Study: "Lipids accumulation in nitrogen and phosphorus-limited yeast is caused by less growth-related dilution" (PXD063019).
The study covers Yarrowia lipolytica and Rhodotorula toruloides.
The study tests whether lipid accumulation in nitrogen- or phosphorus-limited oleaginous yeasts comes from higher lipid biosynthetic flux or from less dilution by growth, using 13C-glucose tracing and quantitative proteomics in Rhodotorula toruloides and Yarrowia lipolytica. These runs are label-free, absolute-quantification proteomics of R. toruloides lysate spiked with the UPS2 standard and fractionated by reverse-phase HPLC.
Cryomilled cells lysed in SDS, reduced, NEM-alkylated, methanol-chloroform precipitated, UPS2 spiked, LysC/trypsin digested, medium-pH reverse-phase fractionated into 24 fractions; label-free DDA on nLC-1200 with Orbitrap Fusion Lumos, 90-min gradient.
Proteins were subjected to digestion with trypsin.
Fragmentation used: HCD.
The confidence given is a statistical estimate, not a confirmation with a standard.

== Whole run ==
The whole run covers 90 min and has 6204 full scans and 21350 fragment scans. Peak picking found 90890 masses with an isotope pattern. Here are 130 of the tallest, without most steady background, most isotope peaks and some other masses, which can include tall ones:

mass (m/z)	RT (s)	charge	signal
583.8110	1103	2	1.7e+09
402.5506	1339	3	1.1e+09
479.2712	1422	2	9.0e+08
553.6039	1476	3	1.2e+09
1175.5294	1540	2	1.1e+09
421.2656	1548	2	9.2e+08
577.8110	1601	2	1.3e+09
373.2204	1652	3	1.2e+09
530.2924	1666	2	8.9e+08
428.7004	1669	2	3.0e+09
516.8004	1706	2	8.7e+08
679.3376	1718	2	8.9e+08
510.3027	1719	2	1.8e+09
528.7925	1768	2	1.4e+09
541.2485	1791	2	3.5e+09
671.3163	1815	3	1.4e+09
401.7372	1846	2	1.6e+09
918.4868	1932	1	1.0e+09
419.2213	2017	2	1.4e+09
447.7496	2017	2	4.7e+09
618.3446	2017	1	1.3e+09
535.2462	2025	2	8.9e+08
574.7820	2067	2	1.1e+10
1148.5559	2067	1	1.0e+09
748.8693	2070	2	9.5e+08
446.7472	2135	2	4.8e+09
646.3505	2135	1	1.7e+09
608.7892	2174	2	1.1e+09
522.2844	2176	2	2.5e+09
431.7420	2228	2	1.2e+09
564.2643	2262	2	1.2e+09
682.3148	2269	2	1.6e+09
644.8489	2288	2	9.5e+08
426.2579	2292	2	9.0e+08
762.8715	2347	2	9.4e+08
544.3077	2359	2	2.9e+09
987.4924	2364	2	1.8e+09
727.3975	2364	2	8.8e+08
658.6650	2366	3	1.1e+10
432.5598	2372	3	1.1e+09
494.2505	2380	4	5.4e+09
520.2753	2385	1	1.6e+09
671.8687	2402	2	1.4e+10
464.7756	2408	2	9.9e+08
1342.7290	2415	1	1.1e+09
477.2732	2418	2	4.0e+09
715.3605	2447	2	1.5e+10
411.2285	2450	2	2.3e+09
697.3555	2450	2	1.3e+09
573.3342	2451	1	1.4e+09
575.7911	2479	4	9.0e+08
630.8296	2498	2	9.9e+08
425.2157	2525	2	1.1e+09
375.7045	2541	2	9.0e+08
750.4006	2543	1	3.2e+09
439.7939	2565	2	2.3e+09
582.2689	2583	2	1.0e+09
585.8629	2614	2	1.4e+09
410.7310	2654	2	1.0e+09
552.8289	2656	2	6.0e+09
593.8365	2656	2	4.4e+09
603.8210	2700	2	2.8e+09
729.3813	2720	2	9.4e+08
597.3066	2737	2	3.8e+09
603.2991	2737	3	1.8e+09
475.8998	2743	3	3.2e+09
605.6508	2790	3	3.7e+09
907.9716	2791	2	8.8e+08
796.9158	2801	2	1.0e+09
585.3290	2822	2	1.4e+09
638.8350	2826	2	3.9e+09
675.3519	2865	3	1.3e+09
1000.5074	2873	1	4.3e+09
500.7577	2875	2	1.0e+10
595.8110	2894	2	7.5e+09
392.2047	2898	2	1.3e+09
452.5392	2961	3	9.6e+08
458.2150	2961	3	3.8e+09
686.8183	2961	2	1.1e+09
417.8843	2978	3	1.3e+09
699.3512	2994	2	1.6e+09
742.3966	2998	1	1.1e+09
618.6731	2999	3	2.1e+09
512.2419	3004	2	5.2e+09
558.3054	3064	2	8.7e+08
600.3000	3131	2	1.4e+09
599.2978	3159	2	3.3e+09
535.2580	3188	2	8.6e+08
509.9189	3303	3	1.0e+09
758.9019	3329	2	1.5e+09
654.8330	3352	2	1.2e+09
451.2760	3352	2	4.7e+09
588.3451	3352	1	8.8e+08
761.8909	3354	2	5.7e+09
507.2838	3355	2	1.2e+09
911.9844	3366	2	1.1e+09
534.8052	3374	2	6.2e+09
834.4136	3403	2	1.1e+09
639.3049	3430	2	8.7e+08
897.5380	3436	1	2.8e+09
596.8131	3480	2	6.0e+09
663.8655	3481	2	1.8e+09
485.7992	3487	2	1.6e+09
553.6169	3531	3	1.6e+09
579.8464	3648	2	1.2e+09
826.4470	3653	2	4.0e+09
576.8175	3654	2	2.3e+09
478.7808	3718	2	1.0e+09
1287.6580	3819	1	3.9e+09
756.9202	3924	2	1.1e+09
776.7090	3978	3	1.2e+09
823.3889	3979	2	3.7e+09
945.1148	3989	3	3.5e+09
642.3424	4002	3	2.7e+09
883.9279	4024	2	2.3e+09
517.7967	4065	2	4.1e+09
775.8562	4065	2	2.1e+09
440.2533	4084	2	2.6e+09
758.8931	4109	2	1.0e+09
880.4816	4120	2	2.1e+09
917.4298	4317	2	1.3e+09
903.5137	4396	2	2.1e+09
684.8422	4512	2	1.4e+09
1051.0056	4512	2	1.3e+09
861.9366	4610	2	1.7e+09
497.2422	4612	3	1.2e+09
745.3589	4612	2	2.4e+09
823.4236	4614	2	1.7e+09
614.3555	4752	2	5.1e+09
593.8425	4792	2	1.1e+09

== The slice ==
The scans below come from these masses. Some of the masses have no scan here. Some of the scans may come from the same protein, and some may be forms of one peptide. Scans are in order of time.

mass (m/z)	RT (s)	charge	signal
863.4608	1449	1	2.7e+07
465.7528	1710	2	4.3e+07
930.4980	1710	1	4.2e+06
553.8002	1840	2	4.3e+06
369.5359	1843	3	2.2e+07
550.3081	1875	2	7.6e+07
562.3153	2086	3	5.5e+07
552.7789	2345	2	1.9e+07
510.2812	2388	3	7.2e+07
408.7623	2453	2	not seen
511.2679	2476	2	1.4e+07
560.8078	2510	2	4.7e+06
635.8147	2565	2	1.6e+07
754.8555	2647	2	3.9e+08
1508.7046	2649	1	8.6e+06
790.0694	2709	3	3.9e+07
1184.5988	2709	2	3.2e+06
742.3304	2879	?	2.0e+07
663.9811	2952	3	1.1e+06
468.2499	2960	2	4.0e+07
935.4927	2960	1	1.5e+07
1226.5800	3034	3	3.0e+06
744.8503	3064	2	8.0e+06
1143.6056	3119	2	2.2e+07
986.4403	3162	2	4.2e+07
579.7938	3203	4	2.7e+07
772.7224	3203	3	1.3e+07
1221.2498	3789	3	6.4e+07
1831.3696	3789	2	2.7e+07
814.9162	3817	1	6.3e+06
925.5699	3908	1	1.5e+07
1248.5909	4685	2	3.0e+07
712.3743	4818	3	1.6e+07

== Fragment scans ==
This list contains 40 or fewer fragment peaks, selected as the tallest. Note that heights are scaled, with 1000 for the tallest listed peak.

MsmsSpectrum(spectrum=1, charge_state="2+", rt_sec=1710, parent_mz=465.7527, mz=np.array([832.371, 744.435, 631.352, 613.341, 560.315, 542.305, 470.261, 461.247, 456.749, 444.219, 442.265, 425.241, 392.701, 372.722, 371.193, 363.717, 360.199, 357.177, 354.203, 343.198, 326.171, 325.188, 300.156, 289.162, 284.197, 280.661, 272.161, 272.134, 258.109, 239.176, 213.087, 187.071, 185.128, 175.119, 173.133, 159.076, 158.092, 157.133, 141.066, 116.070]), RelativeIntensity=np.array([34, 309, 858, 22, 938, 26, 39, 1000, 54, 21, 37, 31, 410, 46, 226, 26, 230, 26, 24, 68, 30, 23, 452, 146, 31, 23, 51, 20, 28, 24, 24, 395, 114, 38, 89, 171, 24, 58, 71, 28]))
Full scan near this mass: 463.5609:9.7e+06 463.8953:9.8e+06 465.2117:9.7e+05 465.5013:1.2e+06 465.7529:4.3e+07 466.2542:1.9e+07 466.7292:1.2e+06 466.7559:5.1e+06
Assignment: GELAVTAGGR - confident
Peak annotations: 461.247 y5 | 560.315 y6 | 631.352 y7 | 300.156 b3 | 187.071 b2 | 744.435 y8 | 360.199 y4 | 371.193 b4 | 159.076 a2 | 289.162 y3 | 185.128 int. LA | 343.198 a4 | 157.133 int. LA-CO | 456.749 precursor-H2O(2+) | 272.161 a3 | 372.722 y8(2+) | 470.261 b5 | 175.119 y1 | 442.265 a5 | 284.197 int. LAV | 363.717 y8-H2O(2+) | 542.305 y6-H2O | 158.092 y1-NH3 | 280.661 y6(2+) | 613.341 y7-H2O | 444.219 y5-NH3 | 272.134 y3-NH3

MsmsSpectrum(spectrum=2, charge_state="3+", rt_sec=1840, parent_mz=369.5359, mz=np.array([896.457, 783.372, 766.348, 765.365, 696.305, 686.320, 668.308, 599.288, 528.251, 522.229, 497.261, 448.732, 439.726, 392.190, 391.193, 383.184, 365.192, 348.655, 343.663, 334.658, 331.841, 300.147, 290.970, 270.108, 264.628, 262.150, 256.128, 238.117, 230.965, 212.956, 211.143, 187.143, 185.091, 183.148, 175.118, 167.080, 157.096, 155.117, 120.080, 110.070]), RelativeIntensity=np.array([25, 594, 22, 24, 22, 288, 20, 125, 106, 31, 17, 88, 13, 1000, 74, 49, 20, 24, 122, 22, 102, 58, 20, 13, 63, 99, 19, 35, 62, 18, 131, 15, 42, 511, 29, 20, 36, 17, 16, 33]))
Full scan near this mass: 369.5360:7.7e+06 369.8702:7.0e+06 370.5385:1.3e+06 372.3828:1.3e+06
Assignment: IPLPSAHESR - confident
Peak annotations: 392.190 y7(2+) | 783.372 y7 | 183.148 a2 | 686.320 y6 | 211.143 b2 | 599.288 y5 | 343.663 y6(2+) | 528.251 y4 | 331.841 y9(3+) | 262.150 y2 | 448.732 y8(2+) | 391.193 y3 | 264.628 y4(2+) | 300.147 y5(2+) | 383.184 y7-H2O(2+) | 185.091 int. PS | 157.096 int. PS-CO | 238.117 int. PSA-H2O | 110.070 imm(H) | 522.229 int. PSAHE | 175.118 y1 | 896.457 y8 | 765.365 y7-H2O | 334.658 y6-H2O(2+) | 766.348 y7-NH3 | 167.080 int. PS-H2O | 668.308 y6-H2O | 256.128 int. PSA | 497.261 y9(2+) | 439.726 y8-H2O(2+)

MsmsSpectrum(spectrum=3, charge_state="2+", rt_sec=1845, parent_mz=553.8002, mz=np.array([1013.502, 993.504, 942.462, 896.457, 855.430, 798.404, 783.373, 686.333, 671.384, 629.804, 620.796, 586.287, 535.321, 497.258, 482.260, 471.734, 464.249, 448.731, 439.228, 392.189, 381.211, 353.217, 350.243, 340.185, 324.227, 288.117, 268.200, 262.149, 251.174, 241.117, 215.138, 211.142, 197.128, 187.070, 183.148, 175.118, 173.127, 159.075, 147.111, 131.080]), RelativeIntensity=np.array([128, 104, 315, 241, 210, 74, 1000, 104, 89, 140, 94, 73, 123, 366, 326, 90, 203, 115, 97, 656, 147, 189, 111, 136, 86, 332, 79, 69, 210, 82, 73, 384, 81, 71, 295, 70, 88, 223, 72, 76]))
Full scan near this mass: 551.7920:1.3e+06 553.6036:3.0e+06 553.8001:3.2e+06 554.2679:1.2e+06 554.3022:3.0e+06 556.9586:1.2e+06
The same neutral mass as scan 2, at another charge and at about the same time. The peaks in common include that scan's b2, y1, y2, y7, y7(2+), y8, y8(2+) and y9(2+).
Assignment: IPLPSAHESR - confident
Peak annotations: 783.373 y7 | 392.189 y7(2+) | 211.142 b2 | 497.258 y9(2+) | 183.148 a2 | 896.457 y8 | 448.731 y8(2+) | 993.504 y9 | 324.227 b3 | 175.118 y1 | 262.149 y2
Likely co-fragmented peptide: TGEISGTASGGDSAHALK (3+, m/z 553.60): 147.111 y1 | 159.075 b2 | 288.117 b3 | 798.404 y8 | 855.430 y9 | 942.462 y10 | 1013.502 y11

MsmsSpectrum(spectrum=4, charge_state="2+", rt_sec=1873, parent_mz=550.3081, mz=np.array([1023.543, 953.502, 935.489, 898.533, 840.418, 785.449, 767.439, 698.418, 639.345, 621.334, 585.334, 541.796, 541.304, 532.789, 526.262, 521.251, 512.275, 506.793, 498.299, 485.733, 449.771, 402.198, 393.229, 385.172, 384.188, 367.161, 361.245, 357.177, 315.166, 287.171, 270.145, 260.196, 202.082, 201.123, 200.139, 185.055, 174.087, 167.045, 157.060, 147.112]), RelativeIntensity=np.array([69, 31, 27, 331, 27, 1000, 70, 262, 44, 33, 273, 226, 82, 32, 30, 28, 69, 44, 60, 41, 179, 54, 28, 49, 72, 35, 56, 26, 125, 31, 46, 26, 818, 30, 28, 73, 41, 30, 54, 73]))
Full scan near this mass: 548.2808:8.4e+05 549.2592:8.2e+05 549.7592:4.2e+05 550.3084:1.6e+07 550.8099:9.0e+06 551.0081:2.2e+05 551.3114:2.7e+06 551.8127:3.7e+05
Assignment: SNISISHTLK - confident
Peak annotations: 785.449 y7 | 202.082 b2 | 898.533 y8 | 585.334 y5 | 698.418 y6 | 541.796 precursor-NH3(2+) | 449.771 y8(2+) | 315.166 b3 | 541.304 precursor-H2O(2+) | 147.112 y1 | 185.055 b2-NH3 | 384.188 b4-H2O | 767.439 y7-H2O | 498.299 y4 | 361.245 y3 | 402.198 b4 | 385.172 b4-NH3 | 506.793 y9(2+) | 174.087 a2 | 953.502 b9 | 287.171 a3 | 201.123 int. IS | 393.229 y7(2+) | 840.418 b8 | 935.489 b9-H2O | 260.196 y2

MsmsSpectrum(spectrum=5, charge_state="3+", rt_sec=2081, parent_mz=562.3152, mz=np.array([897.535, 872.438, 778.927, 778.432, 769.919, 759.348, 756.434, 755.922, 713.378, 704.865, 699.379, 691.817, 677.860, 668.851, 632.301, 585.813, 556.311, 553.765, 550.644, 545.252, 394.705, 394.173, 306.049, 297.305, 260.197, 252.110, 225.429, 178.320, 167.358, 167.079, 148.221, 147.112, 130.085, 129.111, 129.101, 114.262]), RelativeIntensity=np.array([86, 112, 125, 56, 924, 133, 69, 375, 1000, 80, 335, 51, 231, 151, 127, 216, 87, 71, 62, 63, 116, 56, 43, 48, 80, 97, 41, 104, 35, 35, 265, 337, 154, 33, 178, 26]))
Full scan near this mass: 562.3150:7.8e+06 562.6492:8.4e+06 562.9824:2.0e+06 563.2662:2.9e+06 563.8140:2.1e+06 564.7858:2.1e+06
Assignment: RVSSSDRPTALPSALK - fairly confident
Peak annotations: 713.378 b14(2+) | 769.919 b15(2+) | 755.922 y15-H2O(2+) | 147.112 y1 | 677.860 b13(2+) | 585.813 b11(2+) | 129.101 y1-H2O | 130.085 y1-NH3 | 668.851 b13-H2O(2+) | 632.301 b6 | 394.705 b7(2+) | 556.311 precursor-H2O(3+) | 897.535 y9 | 704.865 b14-NH3(2+) | 260.197 y2

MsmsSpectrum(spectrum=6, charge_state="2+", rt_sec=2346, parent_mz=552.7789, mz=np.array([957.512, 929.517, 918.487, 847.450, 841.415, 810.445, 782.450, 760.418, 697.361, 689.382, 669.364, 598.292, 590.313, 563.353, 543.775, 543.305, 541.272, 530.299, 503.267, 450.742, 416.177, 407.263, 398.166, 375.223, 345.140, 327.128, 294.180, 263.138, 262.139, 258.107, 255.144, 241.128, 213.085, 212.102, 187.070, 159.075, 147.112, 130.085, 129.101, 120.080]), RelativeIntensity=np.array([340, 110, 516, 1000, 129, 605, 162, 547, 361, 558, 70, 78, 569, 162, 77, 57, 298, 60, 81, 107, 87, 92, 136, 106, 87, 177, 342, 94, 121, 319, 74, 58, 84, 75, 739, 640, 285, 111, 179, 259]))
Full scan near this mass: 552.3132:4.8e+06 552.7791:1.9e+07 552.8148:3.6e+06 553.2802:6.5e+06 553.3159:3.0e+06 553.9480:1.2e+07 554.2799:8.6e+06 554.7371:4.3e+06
Assignment: DAASAVSQLDK - confident
Peak annotations: 847.450 y8 | 187.070 b2 | 159.075 a2 | 590.313 y5 | 689.382 y6 | 760.418 y7 | 918.487 y9 | 258.107 b3 | 147.112 y1 | 129.101 y1-H2O | 327.128 b4-H2O | 398.166 b5-H2O | 262.139 y2 | 130.085 y1-NH3 | 450.742 y9-H2O(2+) | 375.223 y3 | 345.140 b4 | 416.177 b5 | 543.775 precursor-H2O(2+)

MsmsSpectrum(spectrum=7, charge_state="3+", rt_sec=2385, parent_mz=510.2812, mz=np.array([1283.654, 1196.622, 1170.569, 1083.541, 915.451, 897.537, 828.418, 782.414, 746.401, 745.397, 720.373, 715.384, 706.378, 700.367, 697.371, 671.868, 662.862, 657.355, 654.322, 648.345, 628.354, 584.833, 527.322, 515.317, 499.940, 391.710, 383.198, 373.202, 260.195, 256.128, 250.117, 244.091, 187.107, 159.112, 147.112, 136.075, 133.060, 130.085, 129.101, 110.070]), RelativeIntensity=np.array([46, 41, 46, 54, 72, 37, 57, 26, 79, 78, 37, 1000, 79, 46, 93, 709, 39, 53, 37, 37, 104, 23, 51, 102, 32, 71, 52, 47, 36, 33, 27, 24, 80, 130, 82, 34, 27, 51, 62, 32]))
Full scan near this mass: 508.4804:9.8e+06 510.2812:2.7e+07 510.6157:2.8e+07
Compared with scan 5, this peptide measures about 156.10 Da lighter. The peaks in common include scan 5's y1, y2 and y9.
Assignment: VSSSDRPTALPSALK - confident
Peak annotations: 715.384 y14(2+) | 671.868 y13(2+) | 159.112 a2 | 628.354 y12(2+) | 515.317 y5 | 147.112 y1 | 187.107 b2 | 706.378 y14-H2O(2+) | 129.101 y1-H2O | 527.322 y10(2+) | 130.085 y1-NH3 | 662.862 y13-H2O(2+) | 897.537 y9 | 260.195 y2 | 256.128 b3-H2O | 584.833 y11(2+)

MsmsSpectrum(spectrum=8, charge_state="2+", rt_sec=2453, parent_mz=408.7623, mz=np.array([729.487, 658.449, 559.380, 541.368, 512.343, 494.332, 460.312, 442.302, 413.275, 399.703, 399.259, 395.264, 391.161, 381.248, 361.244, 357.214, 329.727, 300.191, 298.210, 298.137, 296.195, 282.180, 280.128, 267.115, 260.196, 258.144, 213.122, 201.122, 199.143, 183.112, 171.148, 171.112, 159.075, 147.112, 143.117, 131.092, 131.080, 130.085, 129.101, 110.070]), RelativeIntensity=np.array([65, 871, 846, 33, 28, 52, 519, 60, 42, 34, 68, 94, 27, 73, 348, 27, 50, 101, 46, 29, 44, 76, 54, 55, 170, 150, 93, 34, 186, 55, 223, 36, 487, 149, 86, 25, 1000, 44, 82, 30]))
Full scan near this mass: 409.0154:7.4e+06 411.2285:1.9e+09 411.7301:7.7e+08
Assignment: SAVVVTLK - confident
Peak annotations: 131.080 a2 | 658.449 y6 | 559.380 y5 | 460.312 y4 | 159.075 b2 | 361.244 y3 | 171.148 int. VV-CO | 199.143 int. VV | 260.196 y2 | 258.144 b3 | 147.112 y1 | 300.191 int. VVT | 143.117 int. AV-CO | 129.101 y1-H2O | 282.180 int. VVT-H2O | 399.259 int. VVVT | 729.487 y7 | 442.302 y4-H2O | 183.112 int. VT-H2O | 329.727 y6(2+) | 298.210 int. VVV | 130.085 y1-NH3 | 413.275 int. VVTL | 171.112 int. AV | 201.122 int. VT | 541.368 y5-H2O | 357.214 b4

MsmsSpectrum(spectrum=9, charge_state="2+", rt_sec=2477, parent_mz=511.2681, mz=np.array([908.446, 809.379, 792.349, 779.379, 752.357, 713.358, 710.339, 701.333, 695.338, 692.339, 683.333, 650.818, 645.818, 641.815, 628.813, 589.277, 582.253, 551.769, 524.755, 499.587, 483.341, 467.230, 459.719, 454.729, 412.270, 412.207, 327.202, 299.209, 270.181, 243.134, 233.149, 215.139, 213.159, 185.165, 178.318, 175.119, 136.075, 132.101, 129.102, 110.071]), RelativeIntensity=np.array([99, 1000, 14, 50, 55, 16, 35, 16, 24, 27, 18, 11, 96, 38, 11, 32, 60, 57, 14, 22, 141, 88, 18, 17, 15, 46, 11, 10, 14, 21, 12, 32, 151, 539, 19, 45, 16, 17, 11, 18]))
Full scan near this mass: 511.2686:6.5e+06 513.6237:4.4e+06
Assignment: LVGGLDYER - confident
Peak annotations: 809.379 y7 | 185.165 a2 | 213.159 b2 | 908.446 y8 | 582.253 y4 | 752.357 y6 | 175.119 y1 | 695.338 y5 | 454.729 y8(2+) | 136.075 imm(Y) | 270.181 b3 | 792.349 y7-NH3 | 327.202 b4 | 299.209 a4

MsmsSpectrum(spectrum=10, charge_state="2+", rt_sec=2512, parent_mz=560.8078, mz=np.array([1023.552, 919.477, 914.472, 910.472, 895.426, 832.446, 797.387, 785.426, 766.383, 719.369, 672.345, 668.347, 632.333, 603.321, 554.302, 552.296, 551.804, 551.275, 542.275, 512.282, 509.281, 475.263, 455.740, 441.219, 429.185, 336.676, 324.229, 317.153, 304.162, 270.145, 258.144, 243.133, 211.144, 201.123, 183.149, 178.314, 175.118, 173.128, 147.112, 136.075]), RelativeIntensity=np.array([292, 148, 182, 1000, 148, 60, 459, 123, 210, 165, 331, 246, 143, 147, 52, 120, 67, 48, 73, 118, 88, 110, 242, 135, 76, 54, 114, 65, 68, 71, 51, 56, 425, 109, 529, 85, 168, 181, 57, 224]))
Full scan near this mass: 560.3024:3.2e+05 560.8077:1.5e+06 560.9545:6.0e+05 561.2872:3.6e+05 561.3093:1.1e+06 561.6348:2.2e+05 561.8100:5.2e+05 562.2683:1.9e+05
Assignment: IPLPSAHETR - tentative / PILPSAHETR - doubtful
These differ by one swap of neighbours.
Peak annotations (best match): 910.472 y8 | 183.149 a2 | 797.387 y7 | 211.144 b2 | 455.740 y8(2+) | 175.118 y1 | 552.296 precursor-NH3(2+) | 324.229 b3 | 551.804 precursor-H2O(2+)
Likely co-fragmented peptide: RPPSAYIEYQNSVR (3+, m/z 560.62): 475.263 y4 | 509.281 b5 | 603.321 y5 | 672.345 b6 | 766.383 y6 | 785.426 b7 | 895.426 y7 | 914.472 b8

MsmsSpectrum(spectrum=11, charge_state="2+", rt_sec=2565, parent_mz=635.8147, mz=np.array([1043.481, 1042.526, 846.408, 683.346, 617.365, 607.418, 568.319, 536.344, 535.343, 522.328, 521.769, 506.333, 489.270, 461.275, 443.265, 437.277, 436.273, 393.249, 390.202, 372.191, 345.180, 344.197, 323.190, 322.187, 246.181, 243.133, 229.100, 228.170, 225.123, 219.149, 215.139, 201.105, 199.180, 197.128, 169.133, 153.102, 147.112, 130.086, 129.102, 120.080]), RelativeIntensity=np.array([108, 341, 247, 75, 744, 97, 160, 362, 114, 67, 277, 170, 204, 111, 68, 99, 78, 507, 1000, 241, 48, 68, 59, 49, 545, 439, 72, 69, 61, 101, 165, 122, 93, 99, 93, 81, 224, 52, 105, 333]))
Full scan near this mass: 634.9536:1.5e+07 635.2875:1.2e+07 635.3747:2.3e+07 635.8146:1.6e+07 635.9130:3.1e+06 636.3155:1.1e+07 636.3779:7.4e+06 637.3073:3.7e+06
Assignment: PMPVYDGPPAAR - fairly confident
Peak annotations: 1042.526 y10 | 521.769 y10(2+) | 846.408 y8 | 568.319 y6 | 201.105 a2 | 683.346 y7 | 229.100 b2

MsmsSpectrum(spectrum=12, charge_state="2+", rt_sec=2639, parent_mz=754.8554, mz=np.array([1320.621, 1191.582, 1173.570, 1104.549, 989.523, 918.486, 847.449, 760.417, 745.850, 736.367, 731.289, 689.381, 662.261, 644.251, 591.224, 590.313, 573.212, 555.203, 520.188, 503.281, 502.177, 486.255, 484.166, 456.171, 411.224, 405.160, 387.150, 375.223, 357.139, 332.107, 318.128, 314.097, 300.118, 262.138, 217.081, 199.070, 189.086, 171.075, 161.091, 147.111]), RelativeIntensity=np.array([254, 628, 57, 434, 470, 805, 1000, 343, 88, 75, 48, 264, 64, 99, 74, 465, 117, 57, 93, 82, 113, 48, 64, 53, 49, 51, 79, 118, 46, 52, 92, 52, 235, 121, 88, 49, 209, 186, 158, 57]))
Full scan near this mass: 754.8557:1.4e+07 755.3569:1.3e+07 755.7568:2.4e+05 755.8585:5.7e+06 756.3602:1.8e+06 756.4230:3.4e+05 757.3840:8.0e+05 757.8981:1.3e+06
Compared with scan 6, this peptide measures about 404.15 Da heavier. The peaks in common include that scan's y1, y2, y3, y5, y6, y7, y8 and y9. Moved by the same mass: scan 6's b2 to 591.224 (b6 here), b3 to 662.261 (b7 here).
Assignment: TSESDAASAVSQLDK - confident
Peak annotations: 847.449 y8 | 918.486 y9 | 1191.582 y12 | 989.523 y10 | 590.313 y5 | 1104.549 y11 | 760.417 y7 | 689.381 y6 | 1320.621 y13 | 300.118 b3-H2O | 189.086 b2 | 171.075 b2-H2O | 161.091 a2 | 262.138 y2 | 375.223 y3 | 573.212 b6-H2O | 502.177 b5-H2O | 644.251 b7-H2O | 520.188 b5 | 318.128 b3 | 217.081 int. SE | 745.850 precursor-H2O(2+) | 503.281 y4 | 387.150 b4-H2O | 591.224 b6 | 662.261 b7 | 1173.570 y12-H2O | 147.111 y1 | 332.107 int. ESD | 314.097 int. ESD-H2O | 405.160 b4 | 199.070 int. SE-H2O | 731.289 b8-H2O | 486.255 y4-NH3

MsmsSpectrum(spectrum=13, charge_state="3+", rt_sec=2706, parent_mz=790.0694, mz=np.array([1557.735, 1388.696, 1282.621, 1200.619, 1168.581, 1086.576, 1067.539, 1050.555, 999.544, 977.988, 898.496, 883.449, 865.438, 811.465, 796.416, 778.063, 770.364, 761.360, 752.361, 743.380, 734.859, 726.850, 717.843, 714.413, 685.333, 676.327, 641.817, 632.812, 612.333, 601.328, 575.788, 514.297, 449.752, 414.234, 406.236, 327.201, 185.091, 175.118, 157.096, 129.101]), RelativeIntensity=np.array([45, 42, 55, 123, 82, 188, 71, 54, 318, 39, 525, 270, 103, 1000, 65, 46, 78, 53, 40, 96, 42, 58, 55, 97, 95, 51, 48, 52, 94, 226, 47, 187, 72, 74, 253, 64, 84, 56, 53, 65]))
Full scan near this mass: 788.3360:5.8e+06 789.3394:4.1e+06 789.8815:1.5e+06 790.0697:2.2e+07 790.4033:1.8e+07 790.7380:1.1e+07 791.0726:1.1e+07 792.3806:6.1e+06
Assignment: SPTKPTPSSPSTNSTSPLSPLER - confident
Peak annotations: 811.465 y7 | 898.496 y8 | 999.544 y9 | 883.449 b9 | 406.236 y7(2+) | 601.328 y5 | 1086.576 y10 | 514.297 y4 | 1200.619 y11 | 865.438 b9-H2O | 714.413 y6 | 743.380 y14(2+) | 685.333 b14(2+) | 612.333 b6 | 185.091 b2 | 1168.581 b12 | 770.364 b16-H2O(2+) | 414.234 b4 | 449.752 y8(2+) | 1067.539 b11 | 796.416 b8 | 327.201 int. PTK | 726.850 b15-H2O(2+) | 175.118 y1 | 1282.621 b13 | 157.096 a2 | 632.812 b13-H2O(2+) | 676.327 b14-H2O(2+) | 641.817 b13(2+) | 575.788 b12-H2O(2+) | 1557.735 b16 | 1388.696 y13 | 734.859 y14-NH3(2+) | 977.988 y19(2+)

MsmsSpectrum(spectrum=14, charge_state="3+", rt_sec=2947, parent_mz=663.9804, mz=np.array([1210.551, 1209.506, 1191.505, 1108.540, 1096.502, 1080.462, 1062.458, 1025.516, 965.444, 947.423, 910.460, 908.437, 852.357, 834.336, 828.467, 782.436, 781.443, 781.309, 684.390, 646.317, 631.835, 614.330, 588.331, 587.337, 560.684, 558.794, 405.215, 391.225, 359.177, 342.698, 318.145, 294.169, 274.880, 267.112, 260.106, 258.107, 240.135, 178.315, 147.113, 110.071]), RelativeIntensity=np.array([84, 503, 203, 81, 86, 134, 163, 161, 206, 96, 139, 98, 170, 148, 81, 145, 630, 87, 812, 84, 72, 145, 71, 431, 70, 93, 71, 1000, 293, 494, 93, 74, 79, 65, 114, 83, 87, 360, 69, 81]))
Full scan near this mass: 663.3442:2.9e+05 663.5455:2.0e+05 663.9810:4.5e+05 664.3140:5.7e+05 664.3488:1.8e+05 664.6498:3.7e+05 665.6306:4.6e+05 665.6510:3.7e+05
Assignment: EQQEHEALDEPPPAMLR - confident
Peak annotations: 391.225 y7(2+) | 684.390 y6 | 781.443 y7 | 1209.506 b10 | 342.698 y6(2+) | 587.337 y5 | 965.444 b8 | 1191.505 b10-H2O | 852.357 b7 | 1062.458 b9-H2O | 1025.516 y9 | 834.336 b7-H2O | 1080.462 b9 | 947.423 b8-H2O | 781.309 b6 | 258.107 b2 | 110.071 imm(H) | 294.169 y5(2+) | 267.112 int. EH

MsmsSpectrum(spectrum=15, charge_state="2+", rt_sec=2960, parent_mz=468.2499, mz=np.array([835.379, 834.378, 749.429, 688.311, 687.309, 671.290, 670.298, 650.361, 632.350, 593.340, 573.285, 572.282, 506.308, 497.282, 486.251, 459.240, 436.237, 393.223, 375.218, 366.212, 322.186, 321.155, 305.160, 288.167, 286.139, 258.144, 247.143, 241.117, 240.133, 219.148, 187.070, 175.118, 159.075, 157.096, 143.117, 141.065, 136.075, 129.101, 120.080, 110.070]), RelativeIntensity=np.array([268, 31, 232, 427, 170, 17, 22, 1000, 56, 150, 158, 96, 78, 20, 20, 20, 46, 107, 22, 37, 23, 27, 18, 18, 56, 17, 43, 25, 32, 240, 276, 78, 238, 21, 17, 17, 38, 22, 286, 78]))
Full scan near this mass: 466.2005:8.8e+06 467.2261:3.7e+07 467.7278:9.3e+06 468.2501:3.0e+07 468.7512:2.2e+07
Assignment: DAVGSIAFR - confident
Peak annotations: 650.361 y6 | 120.080 imm(F) | 187.070 b2 | 159.075 a2 | 749.429 y7 | 593.340 y5 | 393.223 y3 | 506.308 y4 | 175.118 y1 | 632.350 y6-H2O | 286.139 b3 | 366.212 y7-H2O(2+) | 322.186 y2 | 129.101 int. VG-CO | 375.218 y7(2+) | 157.096 int. VG | 459.240 precursor-H2O(2+) | 305.160 y2-NH3 | 288.167 y5-H2O(2+) | 258.144 a3

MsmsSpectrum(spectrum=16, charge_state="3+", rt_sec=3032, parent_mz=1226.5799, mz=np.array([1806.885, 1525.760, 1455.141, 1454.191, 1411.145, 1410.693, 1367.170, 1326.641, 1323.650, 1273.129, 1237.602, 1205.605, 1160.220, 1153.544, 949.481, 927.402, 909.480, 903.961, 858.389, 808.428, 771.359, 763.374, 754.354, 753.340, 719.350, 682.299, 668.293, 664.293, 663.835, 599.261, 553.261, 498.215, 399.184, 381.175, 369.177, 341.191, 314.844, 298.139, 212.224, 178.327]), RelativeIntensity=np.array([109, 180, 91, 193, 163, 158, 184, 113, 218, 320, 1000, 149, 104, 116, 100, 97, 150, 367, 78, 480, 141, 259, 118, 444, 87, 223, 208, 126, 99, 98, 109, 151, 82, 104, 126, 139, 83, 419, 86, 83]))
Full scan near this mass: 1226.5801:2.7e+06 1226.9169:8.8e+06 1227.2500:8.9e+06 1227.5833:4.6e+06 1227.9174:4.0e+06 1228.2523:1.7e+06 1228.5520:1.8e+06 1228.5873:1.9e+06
Assignment: (+42.01)-SAPAETTASSSTAPADQQQPAIAQAM(+15.99)QATPQELGHK - fairly confident
Peak annotations: 1237.602 y23(2+) | 808.428 y7 | 753.340 b8-H2O | 298.139 b3 | 903.961 y17(2+) | 1273.129 y24(2+) | 763.374 y14(2+) | 682.299 b7-H2O | 1323.650 y25(2+) | 1454.191 y28(2+) | 1367.170 y26(2+) | 1525.760 y14 | 1410.693 y27(2+) | 498.215 b5 | 909.480 y8 | 1205.605 y23-CH4SO(2+) | 771.359 b8 | 341.191 y3 | 369.177 b4 | 1153.544 y21(2+) | 1326.641 y12 | 1806.885 y17 | 663.835 y12(2+) | 599.261 b6 | 927.402 b10-H2O | 719.350 y13-NH3(2+) | 399.184 int. PAET | 858.389 b9

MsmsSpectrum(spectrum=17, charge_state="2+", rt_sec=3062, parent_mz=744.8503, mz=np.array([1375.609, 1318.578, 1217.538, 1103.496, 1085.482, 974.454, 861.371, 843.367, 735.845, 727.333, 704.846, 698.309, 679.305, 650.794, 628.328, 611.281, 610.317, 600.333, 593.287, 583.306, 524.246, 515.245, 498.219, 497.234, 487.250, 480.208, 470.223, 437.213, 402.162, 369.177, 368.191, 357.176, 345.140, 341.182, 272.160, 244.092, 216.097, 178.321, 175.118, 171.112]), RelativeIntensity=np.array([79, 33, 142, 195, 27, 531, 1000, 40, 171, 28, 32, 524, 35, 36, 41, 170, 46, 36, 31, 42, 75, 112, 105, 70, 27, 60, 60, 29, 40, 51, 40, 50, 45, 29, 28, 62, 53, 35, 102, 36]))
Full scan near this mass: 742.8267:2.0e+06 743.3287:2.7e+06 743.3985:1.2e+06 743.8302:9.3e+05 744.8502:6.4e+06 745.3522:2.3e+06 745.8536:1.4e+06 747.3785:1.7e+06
Assignment: LGTNELYSSSFDR - confident
Peak annotations: 861.371 y7 | 974.454 y8 | 698.309 y6 | 1103.496 y9 | 735.845 precursor-H2O(2+) | 611.281 y5 | 1217.538 y10 | 515.245 b5 | 498.219 b5-NH3 | 175.118 y1 | 1375.609 y12 | 524.246 y4 | 497.234 b5-H2O | 244.092 int. NE | 216.097 int. TN | 369.177 b4-NH3 | 357.176 int. NEL | 610.317 b6-H2O | 345.140 int. TNE | 628.328 b6 | 843.367 y7-H2O | 368.191 b4-H2O | 402.162 int. GTNE | 600.333 a6 | 171.112 b2 | 650.794 y11-H2O(2+) | 679.305 y12-H2O(2+) | 1318.578 y11 | 437.213 y3 | 272.160 b3 | 487.250 a5 | 1085.482 y9-H2O

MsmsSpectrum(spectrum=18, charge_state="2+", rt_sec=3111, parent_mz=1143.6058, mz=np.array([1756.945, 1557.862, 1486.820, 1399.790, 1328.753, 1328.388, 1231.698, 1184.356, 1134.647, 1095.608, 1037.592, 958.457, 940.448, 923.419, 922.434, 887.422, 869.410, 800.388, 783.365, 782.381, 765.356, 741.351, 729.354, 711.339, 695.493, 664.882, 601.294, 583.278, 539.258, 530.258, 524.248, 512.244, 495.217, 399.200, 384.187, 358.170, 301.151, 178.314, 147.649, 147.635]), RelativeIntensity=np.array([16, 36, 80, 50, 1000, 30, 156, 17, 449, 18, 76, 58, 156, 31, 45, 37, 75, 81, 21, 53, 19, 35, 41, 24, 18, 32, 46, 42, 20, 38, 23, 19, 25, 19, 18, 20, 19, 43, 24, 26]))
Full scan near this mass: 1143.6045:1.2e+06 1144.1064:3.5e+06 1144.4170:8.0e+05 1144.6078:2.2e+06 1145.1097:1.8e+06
Assignment: SAATAQAQASAPPPPPPVAAAVTSK - fairly confident
Peak annotations: 1328.753 y14 | 1134.647 y12 | 1231.698 y13 | 940.448 b11-H2O | 800.388 b9 | 1486.820 y16 | 1037.592 y11 | 869.410 b10-H2O | 958.457 b11 | 782.381 b9-H2O | 1399.790 y15 | 601.294 b7 | 583.278 b7-H2O | 729.354 b8 | 530.258 b6 | 887.422 b10 | 1557.862 y17 | 664.882 y14(2+) | 711.339 b8-H2O | 783.365 b9-NH3 | 358.170 int. AQAS | 399.200 int. AQAQ | 301.151 int. TAQ | 512.244 b6-H2O | 384.187 b5-H2O | 1756.945 y19

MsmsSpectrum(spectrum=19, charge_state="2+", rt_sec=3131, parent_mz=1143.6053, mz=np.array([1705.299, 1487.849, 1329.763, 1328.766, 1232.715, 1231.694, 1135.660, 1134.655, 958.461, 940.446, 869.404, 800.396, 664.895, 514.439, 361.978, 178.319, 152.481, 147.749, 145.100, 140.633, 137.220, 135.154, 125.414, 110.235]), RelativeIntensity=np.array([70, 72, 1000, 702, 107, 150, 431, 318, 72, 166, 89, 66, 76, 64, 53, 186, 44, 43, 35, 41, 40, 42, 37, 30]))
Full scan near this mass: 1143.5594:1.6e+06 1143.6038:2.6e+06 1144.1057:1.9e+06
Same precursor as scan 18 and at about the same time. Recurring here: scan 18's b9, b11, y12, y13, y14 and y14(2+).
Assignment: SAATAQAQASAPPPPPPVAAAVTSK - tentative
Peak annotations: 1329.763 y14 M+1 | 1328.766 y14 | 1135.660 y12 M+1 | 1134.655 y12 | 940.446 b11-H2O | 1231.694 y13 | 869.404 b10-H2O | 664.895 y14(2+) | 958.461 b11 | 800.396 b9

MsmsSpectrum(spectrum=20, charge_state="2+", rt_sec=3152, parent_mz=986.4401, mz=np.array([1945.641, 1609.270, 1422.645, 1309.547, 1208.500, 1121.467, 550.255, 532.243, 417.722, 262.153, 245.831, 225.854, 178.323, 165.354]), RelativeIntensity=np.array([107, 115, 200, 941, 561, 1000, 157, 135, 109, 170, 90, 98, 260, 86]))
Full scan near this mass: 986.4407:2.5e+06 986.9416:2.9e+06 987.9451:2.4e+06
Assignment: YDLSAITSPSSDSSSPDSR - fairly confident
Peak annotations: 1121.467 y11 | 1309.547 y13 | 1208.500 y12 | 1422.645 y14 | 262.153 y2 | 550.255 b5 | 532.243 b5-H2O

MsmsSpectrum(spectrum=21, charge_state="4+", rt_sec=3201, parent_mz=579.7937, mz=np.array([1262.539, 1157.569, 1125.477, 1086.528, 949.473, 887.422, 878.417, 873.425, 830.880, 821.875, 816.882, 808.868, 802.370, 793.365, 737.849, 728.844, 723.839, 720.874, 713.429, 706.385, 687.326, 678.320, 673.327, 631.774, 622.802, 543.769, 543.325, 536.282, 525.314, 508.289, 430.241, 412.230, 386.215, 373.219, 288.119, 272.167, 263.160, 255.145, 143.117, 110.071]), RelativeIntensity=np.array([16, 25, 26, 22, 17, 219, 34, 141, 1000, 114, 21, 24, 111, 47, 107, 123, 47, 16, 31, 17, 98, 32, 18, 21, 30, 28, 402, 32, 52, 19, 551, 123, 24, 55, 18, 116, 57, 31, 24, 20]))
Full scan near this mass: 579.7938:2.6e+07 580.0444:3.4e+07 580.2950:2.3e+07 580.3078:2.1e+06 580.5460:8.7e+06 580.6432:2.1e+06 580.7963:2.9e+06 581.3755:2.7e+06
Assignment: VDLAHGINEHASETEGIIGTPR - confident
Peak annotations: 830.880 b16(2+) | 430.241 y4 | 543.325 y5 | 887.422 b17(2+) | 728.844 b14-H2O(2+) | 412.230 y4-H2O | 821.875 b16-H2O(2+) | 802.370 b15(2+) | 737.849 b14(2+) | 687.326 b13(2+) | 263.160 y5-H2O(2+) | 373.219 y3 | 525.314 y5-H2O | 793.365 b15-H2O(2+) | 878.417 b17-H2O(2+) | 536.282 b5 | 678.320 b13-H2O(2+) | 255.145 y2-NH3 | 713.429 y7 | 622.802 b12(2+) | 543.769 b10(2+) | 1157.569 b11 | 1086.528 b10 | 110.071 imm(H) | 508.289 a5 | 288.119 int. ASE | 706.385 b7 | 949.473 b9

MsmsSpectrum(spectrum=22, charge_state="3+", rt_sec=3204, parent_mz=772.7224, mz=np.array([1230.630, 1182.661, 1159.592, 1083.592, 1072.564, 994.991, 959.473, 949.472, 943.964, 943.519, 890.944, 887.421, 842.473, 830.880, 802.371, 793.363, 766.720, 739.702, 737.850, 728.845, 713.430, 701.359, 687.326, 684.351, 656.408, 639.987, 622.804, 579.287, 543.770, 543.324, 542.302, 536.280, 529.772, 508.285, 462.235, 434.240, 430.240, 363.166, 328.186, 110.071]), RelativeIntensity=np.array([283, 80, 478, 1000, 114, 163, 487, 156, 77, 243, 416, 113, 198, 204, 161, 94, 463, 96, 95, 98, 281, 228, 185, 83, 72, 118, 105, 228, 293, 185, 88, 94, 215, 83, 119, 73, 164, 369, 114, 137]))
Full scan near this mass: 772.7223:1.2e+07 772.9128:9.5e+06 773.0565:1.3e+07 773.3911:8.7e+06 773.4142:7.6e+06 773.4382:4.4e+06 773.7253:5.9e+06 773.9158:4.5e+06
Same neutral mass as scan 21, at another charge and at about the same time. Recurring here: scan 21's b13(2+), b14(2+), b15(2+), b16(2+), b17(2+), y4, y5 and y7.
Assignment: VDLAHGINEHASETEGIIGTPR - confident
Peak annotations: 959.473 y18(2+) | 1159.592 y11 | 766.720 precursor-H2O(3+) | 890.944 y17(2+) | 543.770 b10(2+) | 1230.630 y12 | 713.430 y7 | 943.519 y9 | 701.359 y20(3+) | 579.287 b11(2+) | 830.880 b16(2+) | 842.473 y8 | 543.324 y5 | 687.326 b13(2+) | 430.240 y4 | 994.991 y19(2+) | 802.371 b15(2+) | 949.472 b9 | 110.071 imm(H) | 328.186 b3 | 1072.564 y10 | 887.421 b17(2+) | 622.804 b12(2+) | 728.845 b14-H2O(2+) | 739.702 y21(3+) | 737.850 b14(2+) | 536.280 b5 | 793.363 b15-H2O(2+) | 508.285 a5 | 684.351 y13(2+) | 943.964 b18(2+) | 656.408 y6

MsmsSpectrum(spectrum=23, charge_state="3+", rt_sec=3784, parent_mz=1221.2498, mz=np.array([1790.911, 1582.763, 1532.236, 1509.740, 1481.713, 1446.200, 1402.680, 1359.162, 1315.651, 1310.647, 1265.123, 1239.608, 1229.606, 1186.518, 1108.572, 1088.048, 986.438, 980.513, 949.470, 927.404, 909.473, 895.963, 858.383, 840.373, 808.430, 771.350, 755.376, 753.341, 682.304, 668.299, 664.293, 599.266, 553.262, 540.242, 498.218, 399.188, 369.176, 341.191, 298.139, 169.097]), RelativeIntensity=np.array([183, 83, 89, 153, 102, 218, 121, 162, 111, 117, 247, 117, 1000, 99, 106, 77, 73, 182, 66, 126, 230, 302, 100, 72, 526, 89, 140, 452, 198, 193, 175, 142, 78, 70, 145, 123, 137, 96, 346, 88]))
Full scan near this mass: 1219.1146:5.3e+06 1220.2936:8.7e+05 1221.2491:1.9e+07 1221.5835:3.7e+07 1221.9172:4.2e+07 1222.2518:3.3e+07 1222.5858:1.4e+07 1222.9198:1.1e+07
Relative to scan 16, the neutral mass is about 15.99 Da lighter. Shared peaks include that scan's b4, b5, b6, b8, b9, y3, y7 and y8. Moved by the same mass, divided by the ion's charge: that scan's y12 to 1310.647, y14 to 1509.740, y14(2+) to 755.376, y17 to 1790.911, y17(2+) to 895.963.
Assignment: (+42.01)-SAPAETTASSSTAPADQQQPAIAQAMQATPQELGHK - confident
Peak annotations: 1229.606 y23(2+) | 808.430 y7 | 753.341 b8-H2O | 298.139 b3 | 895.963 y17(2+) | 1265.123 y24(2+) | 909.473 y8 | 1446.200 y28(2+) | 682.304 b7-H2O | 668.299 int. PADQQQ | 1790.911 y17 | 980.513 y9 | 1359.162 y26(2+) | 1509.740 y14 | 498.218 b5 | 599.266 b6 | 755.376 y14(2+) | 369.176 b4 | 927.404 b10-H2O | 399.188 int. PAET | 1402.680 y27(2+) | 1239.608 y11 | 1310.647 y12 | 1315.651 y25(2+) | 1108.572 y10 | 1481.713 y29(2+) | 858.383 b9 | 1186.518 b13-H2O | 341.191 y3 | 1532.236 y30(2+) | 771.350 b8 | 169.097 int. AP | 1582.763 y31(2+) | 1088.048 y20(2+) | 840.373 b9-H2O | 540.242 int. PADQQ

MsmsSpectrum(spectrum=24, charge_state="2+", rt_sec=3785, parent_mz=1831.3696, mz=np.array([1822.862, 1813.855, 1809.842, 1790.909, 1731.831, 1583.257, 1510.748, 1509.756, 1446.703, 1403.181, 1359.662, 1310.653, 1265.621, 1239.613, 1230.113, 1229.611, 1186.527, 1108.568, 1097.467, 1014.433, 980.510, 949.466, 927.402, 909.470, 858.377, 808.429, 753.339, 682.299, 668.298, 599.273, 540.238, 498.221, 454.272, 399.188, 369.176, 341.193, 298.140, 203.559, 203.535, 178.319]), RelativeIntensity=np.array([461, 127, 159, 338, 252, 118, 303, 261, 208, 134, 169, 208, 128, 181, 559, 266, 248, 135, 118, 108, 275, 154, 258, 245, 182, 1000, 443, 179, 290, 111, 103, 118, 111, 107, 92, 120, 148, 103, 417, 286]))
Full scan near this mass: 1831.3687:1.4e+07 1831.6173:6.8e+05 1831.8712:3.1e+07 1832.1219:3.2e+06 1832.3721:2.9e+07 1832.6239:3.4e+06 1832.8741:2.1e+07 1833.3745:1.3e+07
Same neutral mass as scan 23, at another charge and at about the same time. The peaks in common include scan 23's y8, y9, y10, y11, y12, y14, y17 and y23(2+).
Assignment: (+42.01)-SAPAETTASSSTAPADQQQPAIAQAMQATPQELGHK - fairly confident
Peak annotations: 808.429 y7 | 1230.113 y23(2+) M+1 | 1822.862 precursor-NH3(2+) | 753.339 b8-H2O | 1790.909 y17 | 1510.748 y14 M+1 | 668.298 int. PADQQQ | 980.510 y9 | 1229.611 y23(2+) | 1509.756 y14 | 927.402 b10-H2O | 1186.527 b13-H2O | 909.470 y8 | 1310.653 y12 | 858.377 b9 | 1239.613 y11 | 682.299 b7-H2O | 298.140 b3 | 1108.568 y10 | 341.193 y3 | 498.221 b5 | 599.273 b6 | 454.272 y4 | 1014.433 b11-H2O | 399.188 int. PAET | 540.238 int. PADQQ | 369.176 b4

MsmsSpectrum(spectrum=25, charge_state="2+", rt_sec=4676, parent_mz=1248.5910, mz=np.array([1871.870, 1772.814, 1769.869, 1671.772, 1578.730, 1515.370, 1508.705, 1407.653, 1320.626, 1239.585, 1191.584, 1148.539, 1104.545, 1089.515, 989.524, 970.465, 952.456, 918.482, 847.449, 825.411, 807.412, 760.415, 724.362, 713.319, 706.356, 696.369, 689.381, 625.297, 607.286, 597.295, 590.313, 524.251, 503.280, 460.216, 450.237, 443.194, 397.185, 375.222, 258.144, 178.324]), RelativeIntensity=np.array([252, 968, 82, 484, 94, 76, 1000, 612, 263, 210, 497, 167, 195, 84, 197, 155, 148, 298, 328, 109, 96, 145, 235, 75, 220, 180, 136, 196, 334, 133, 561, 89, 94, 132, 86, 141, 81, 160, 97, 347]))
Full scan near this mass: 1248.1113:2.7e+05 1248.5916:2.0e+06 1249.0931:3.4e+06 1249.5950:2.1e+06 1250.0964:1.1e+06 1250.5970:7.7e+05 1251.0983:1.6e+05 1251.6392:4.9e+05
Against scan 12, the neutral mass is about 987.47 Da heavier. The peaks in common include that scan's y6, y7, y8, y9, y10, y11, y12 and y13.
Assignment: SLGYGFVTYTSESDAASAVSQLDK - confident
Peak annotations: 1508.705 y15 | 1772.814 y17 | 1407.653 y14 | 590.313 y5 | 1191.584 y12 | 1671.772 y16 | 607.286 b6-H2O | 847.449 y8 | 918.482 y9 | 1320.626 y13 | 1871.870 y18 | 724.362 b7 | 706.356 b7-H2O | 1239.585 precursor-H2O(2+) | 989.524 y10 | 625.297 b6 | 1104.545 y11 | 696.369 a7 | 1148.539 y22(2+) | 375.222 y3 | 970.465 b9-H2O | 760.415 y7 | 689.381 y6 | 460.216 b5-H2O | 825.411 b8 | 258.144 b3 | 503.280 y4 | 1089.515 b10

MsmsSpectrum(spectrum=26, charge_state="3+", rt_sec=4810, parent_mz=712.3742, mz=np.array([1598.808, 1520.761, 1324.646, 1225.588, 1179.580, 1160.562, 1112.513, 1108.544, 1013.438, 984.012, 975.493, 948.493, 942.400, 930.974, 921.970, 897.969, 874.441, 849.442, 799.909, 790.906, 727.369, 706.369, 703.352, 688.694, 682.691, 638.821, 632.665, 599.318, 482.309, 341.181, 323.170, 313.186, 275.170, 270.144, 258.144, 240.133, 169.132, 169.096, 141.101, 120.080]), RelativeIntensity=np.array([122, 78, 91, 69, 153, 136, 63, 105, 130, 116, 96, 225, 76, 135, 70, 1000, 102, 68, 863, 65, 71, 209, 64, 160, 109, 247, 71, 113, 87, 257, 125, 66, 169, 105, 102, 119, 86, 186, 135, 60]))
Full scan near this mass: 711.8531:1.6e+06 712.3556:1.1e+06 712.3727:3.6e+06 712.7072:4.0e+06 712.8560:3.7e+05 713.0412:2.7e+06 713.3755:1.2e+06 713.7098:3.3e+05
Assignment: APATPVPDLLNATFHTVDQK - confident
Peak annotations: 897.969 y16(2+) | 799.909 y14(2+) | 341.181 b4 | 948.493 y17(2+) | 706.369 precursor-H2O(3+) | 169.096 b2 | 275.170 y2 | 688.694 y19(3+) | 1160.562 y10 | 141.101 a2 | 930.974 b18(2+) | 323.170 b4-H2O | 1598.808 y14 | 240.133 b3 | 984.012 y18(2+) | 270.144 int. PAT | 258.144 y2-NH3 | 874.441 y7 | 975.493 y8 | 632.665 y17(3+) | 727.369 y6 | 921.970 b18-H2O(2+) | 849.442 y15(2+) | 313.186 a4 | 790.906 y14-H2O(2+) | 120.080 imm(F)

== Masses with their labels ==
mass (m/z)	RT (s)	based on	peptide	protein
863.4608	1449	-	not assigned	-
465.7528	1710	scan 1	GELAVTAGGR	BY PROTMAP: gi|814543081|emb|CEQ39458.1| SPOSA6832_00967 [Sporidiobolus salmonicolor] (A0A0K3CCY6)
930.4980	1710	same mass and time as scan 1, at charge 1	GELAVTAGGR	BY PROTMAP: gi|814543081|emb|CEQ39458.1| SPOSA6832_00967 [Sporidiobolus salmonicolor] (A0A0K3CCY6)
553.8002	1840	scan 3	IPLPSAHESR	1-phosphatidylinositol 4-kinase (A0A2T0A0X7)
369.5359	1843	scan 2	IPLPSAHESR	1-phosphatidylinositol 4-kinase (A0A2T0A0X7)
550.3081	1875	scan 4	SNISISHTLK	BY PROTMAP: gi|342319617|gb|EGU11564.1| putative Cyclin binding protein [Rhodotorula glutinis ATCC 204091] (A0A0K3CJJ1)
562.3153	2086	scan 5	RVSSSDRPTALPSALK	BY PROTMAP: gi|342319617|gb|EGU11564.1| putative Cyclin binding protein [Rhodotorula glutinis ATCC 204091] (A0A0K3CJJ1)
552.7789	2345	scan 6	DAASAVSQLDK	FGENESH: predicted gene_12.179 protein (A0A0K3CMF4)
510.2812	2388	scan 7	VSSSDRPTALPSALK	BY PROTMAP: gi|342319617|gb|EGU11564.1| putative Cyclin binding protein [Rhodotorula glutinis ATCC 204091] (A0A0K3CJJ1)
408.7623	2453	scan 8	SAVVVTLK	FGENESH: predicted gene_12.179 protein (A0A0K3CMF4)
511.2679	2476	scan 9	LVGGLDYER	BY PROTMAP: gi|342319617|gb|EGU11564.1| putative Cyclin binding protein [Rhodotorula glutinis ATCC 204091] (A0A0K3CJJ1)
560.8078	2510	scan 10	IPLPSAHETR (uncertain)	a variant or close relative of 1-phosphatidylinositol 4-kinase (A0A2T0A0X7), if the peptide is right
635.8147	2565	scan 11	PMPVYDGPPAAR	FGENESH: predicted gene_12.179 protein (A0A0K3CMF4)
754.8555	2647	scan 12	TSESDAASAVSQLDK	FGENESH: predicted gene_12.179 protein (A0A0K3CMF4)
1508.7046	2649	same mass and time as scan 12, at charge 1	TSESDAASAVSQLDK	FGENESH: predicted gene_12.179 protein (A0A0K3CMF4)
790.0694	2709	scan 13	SPTKPTPSSPSTNSTSPLSPLER	1-phosphatidylinositol 4-kinase (A0A2T0A0X7)
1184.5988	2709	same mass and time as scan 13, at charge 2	SPTKPTPSSPSTNSTSPLSPLER	1-phosphatidylinositol 4-kinase (A0A2T0A0X7)
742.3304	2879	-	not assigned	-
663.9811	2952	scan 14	EQQEHEALDEPPPAMLR	BY PROTMAP: gi|342319617|gb|EGU11564.1| putative Cyclin binding protein [Rhodotorula glutinis ATCC 204091] (A0A0K3CJJ1)
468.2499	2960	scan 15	DAVGSIAFR	BY PROTMAP: gi|814543081|emb|CEQ39458.1| SPOSA6832_00967 [Sporidiobolus salmonicolor] (A0A0K3CCY6)
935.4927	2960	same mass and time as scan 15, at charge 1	DAVGSIAFR	BY PROTMAP: gi|814543081|emb|CEQ39458.1| SPOSA6832_00967 [Sporidiobolus salmonicolor] (A0A0K3CCY6)
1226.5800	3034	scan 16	(+42.01)-SAPAETTASSSTAPADQQQPAIAQAM(+15.99)QATPQELGHK	FGENESH: predicted gene_12.179 protein (A0A0K3CMF4)
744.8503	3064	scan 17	LGTNELYSSSFDR	BY PROTMAP: gi|814543081|emb|CEQ39458.1| SPOSA6832_00967 [Sporidiobolus salmonicolor] (A0A0K3CCY6)
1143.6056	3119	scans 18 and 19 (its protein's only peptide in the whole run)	SAATAQAQASAPPPPPPVAAAVTSK	BY PROTMAP: gi|647400787|emb|CDR46538.1| RHTO0S12e05864g1_1 [Rhodosporidium toruloides] (A0A0K3CPI6) (rests on one peptide)
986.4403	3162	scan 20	YDLSAITSPSSDSSSPDSR	BY PROTMAP: gi|814543081|emb|CEQ39458.1| SPOSA6832_00967 [Sporidiobolus salmonicolor] (A0A0K3CCY6)
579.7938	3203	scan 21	VDLAHGINEHASETEGIIGTPR	BY PROTMAP: gi|814543081|emb|CEQ39458.1| SPOSA6832_00967 [Sporidiobolus salmonicolor] (A0A0K3CCY6)
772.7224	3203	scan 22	VDLAHGINEHASETEGIIGTPR	BY PROTMAP: gi|814543081|emb|CEQ39458.1| SPOSA6832_00967 [Sporidiobolus salmonicolor] (A0A0K3CCY6)
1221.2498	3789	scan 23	(+42.01)-SAPAETTASSSTAPADQQQPAIAQAMQATPQELGHK	FGENESH: predicted gene_12.179 protein (A0A0K3CMF4)
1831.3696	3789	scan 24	(+42.01)-SAPAETTASSSTAPADQQQPAIAQAMQATPQELGHK	FGENESH: predicted gene_12.179 protein (A0A0K3CMF4)
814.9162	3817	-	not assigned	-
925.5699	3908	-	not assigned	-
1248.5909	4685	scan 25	SLGYGFVTYTSESDAASAVSQLDK	FGENESH: predicted gene_12.179 protein (A0A0K3CMF4)
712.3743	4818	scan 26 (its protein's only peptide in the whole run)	APATPVPDLLNATFHTVDQK	Protein phosphatase 2C (A0A511KF83) (rests on one peptide)

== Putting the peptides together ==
- Scans 1, 15, 17, 20, 21 and 22: 5 peptides of BY PROTMAP: gi|814543081|emb|CEQ39458.1| SPOSA6832_00967 [Sporidiobolus salmonicolor] (FGENESH: predicted gene_6.392, A0A0K3CCY6). These scans cover residues 212-230, 318-339, 370-379 and 476-497 of its 613 residues.
- Scans 2, 3 and 13: 2 peptides of 1-phosphatidylinositol 4-kinase (AAT19DRAFT_9782, A0A2T0A0X7). These scans cover residues 302-311 and 323-345 of its 1270 residues. Scan 10 may belong here too.
- Scans 4, 5, 7, 9 and 14: 5 peptides of BY PROTMAP: gi|342319617|gb|EGU11564.1| putative Cyclin binding protein [Rhodotorula glutinis ATCC 204091] (FGENESH: predicted gene_6.109, A0A0K3CJJ1). These scans cover residues 601-609, 736-752, 1119-1134 and 1470-1479 of its 2193 residues.
- Scans 6, 8, 11, 12, 16, 23, 24 and 25: 6 peptides of FGENESH: predicted gene_12.179 protein (FGENESH: predicted gene_12.179, A0A0K3CMF4). These scans cover residues 2-37, 74-97, 112-123 and 292-299 of its 390 residues.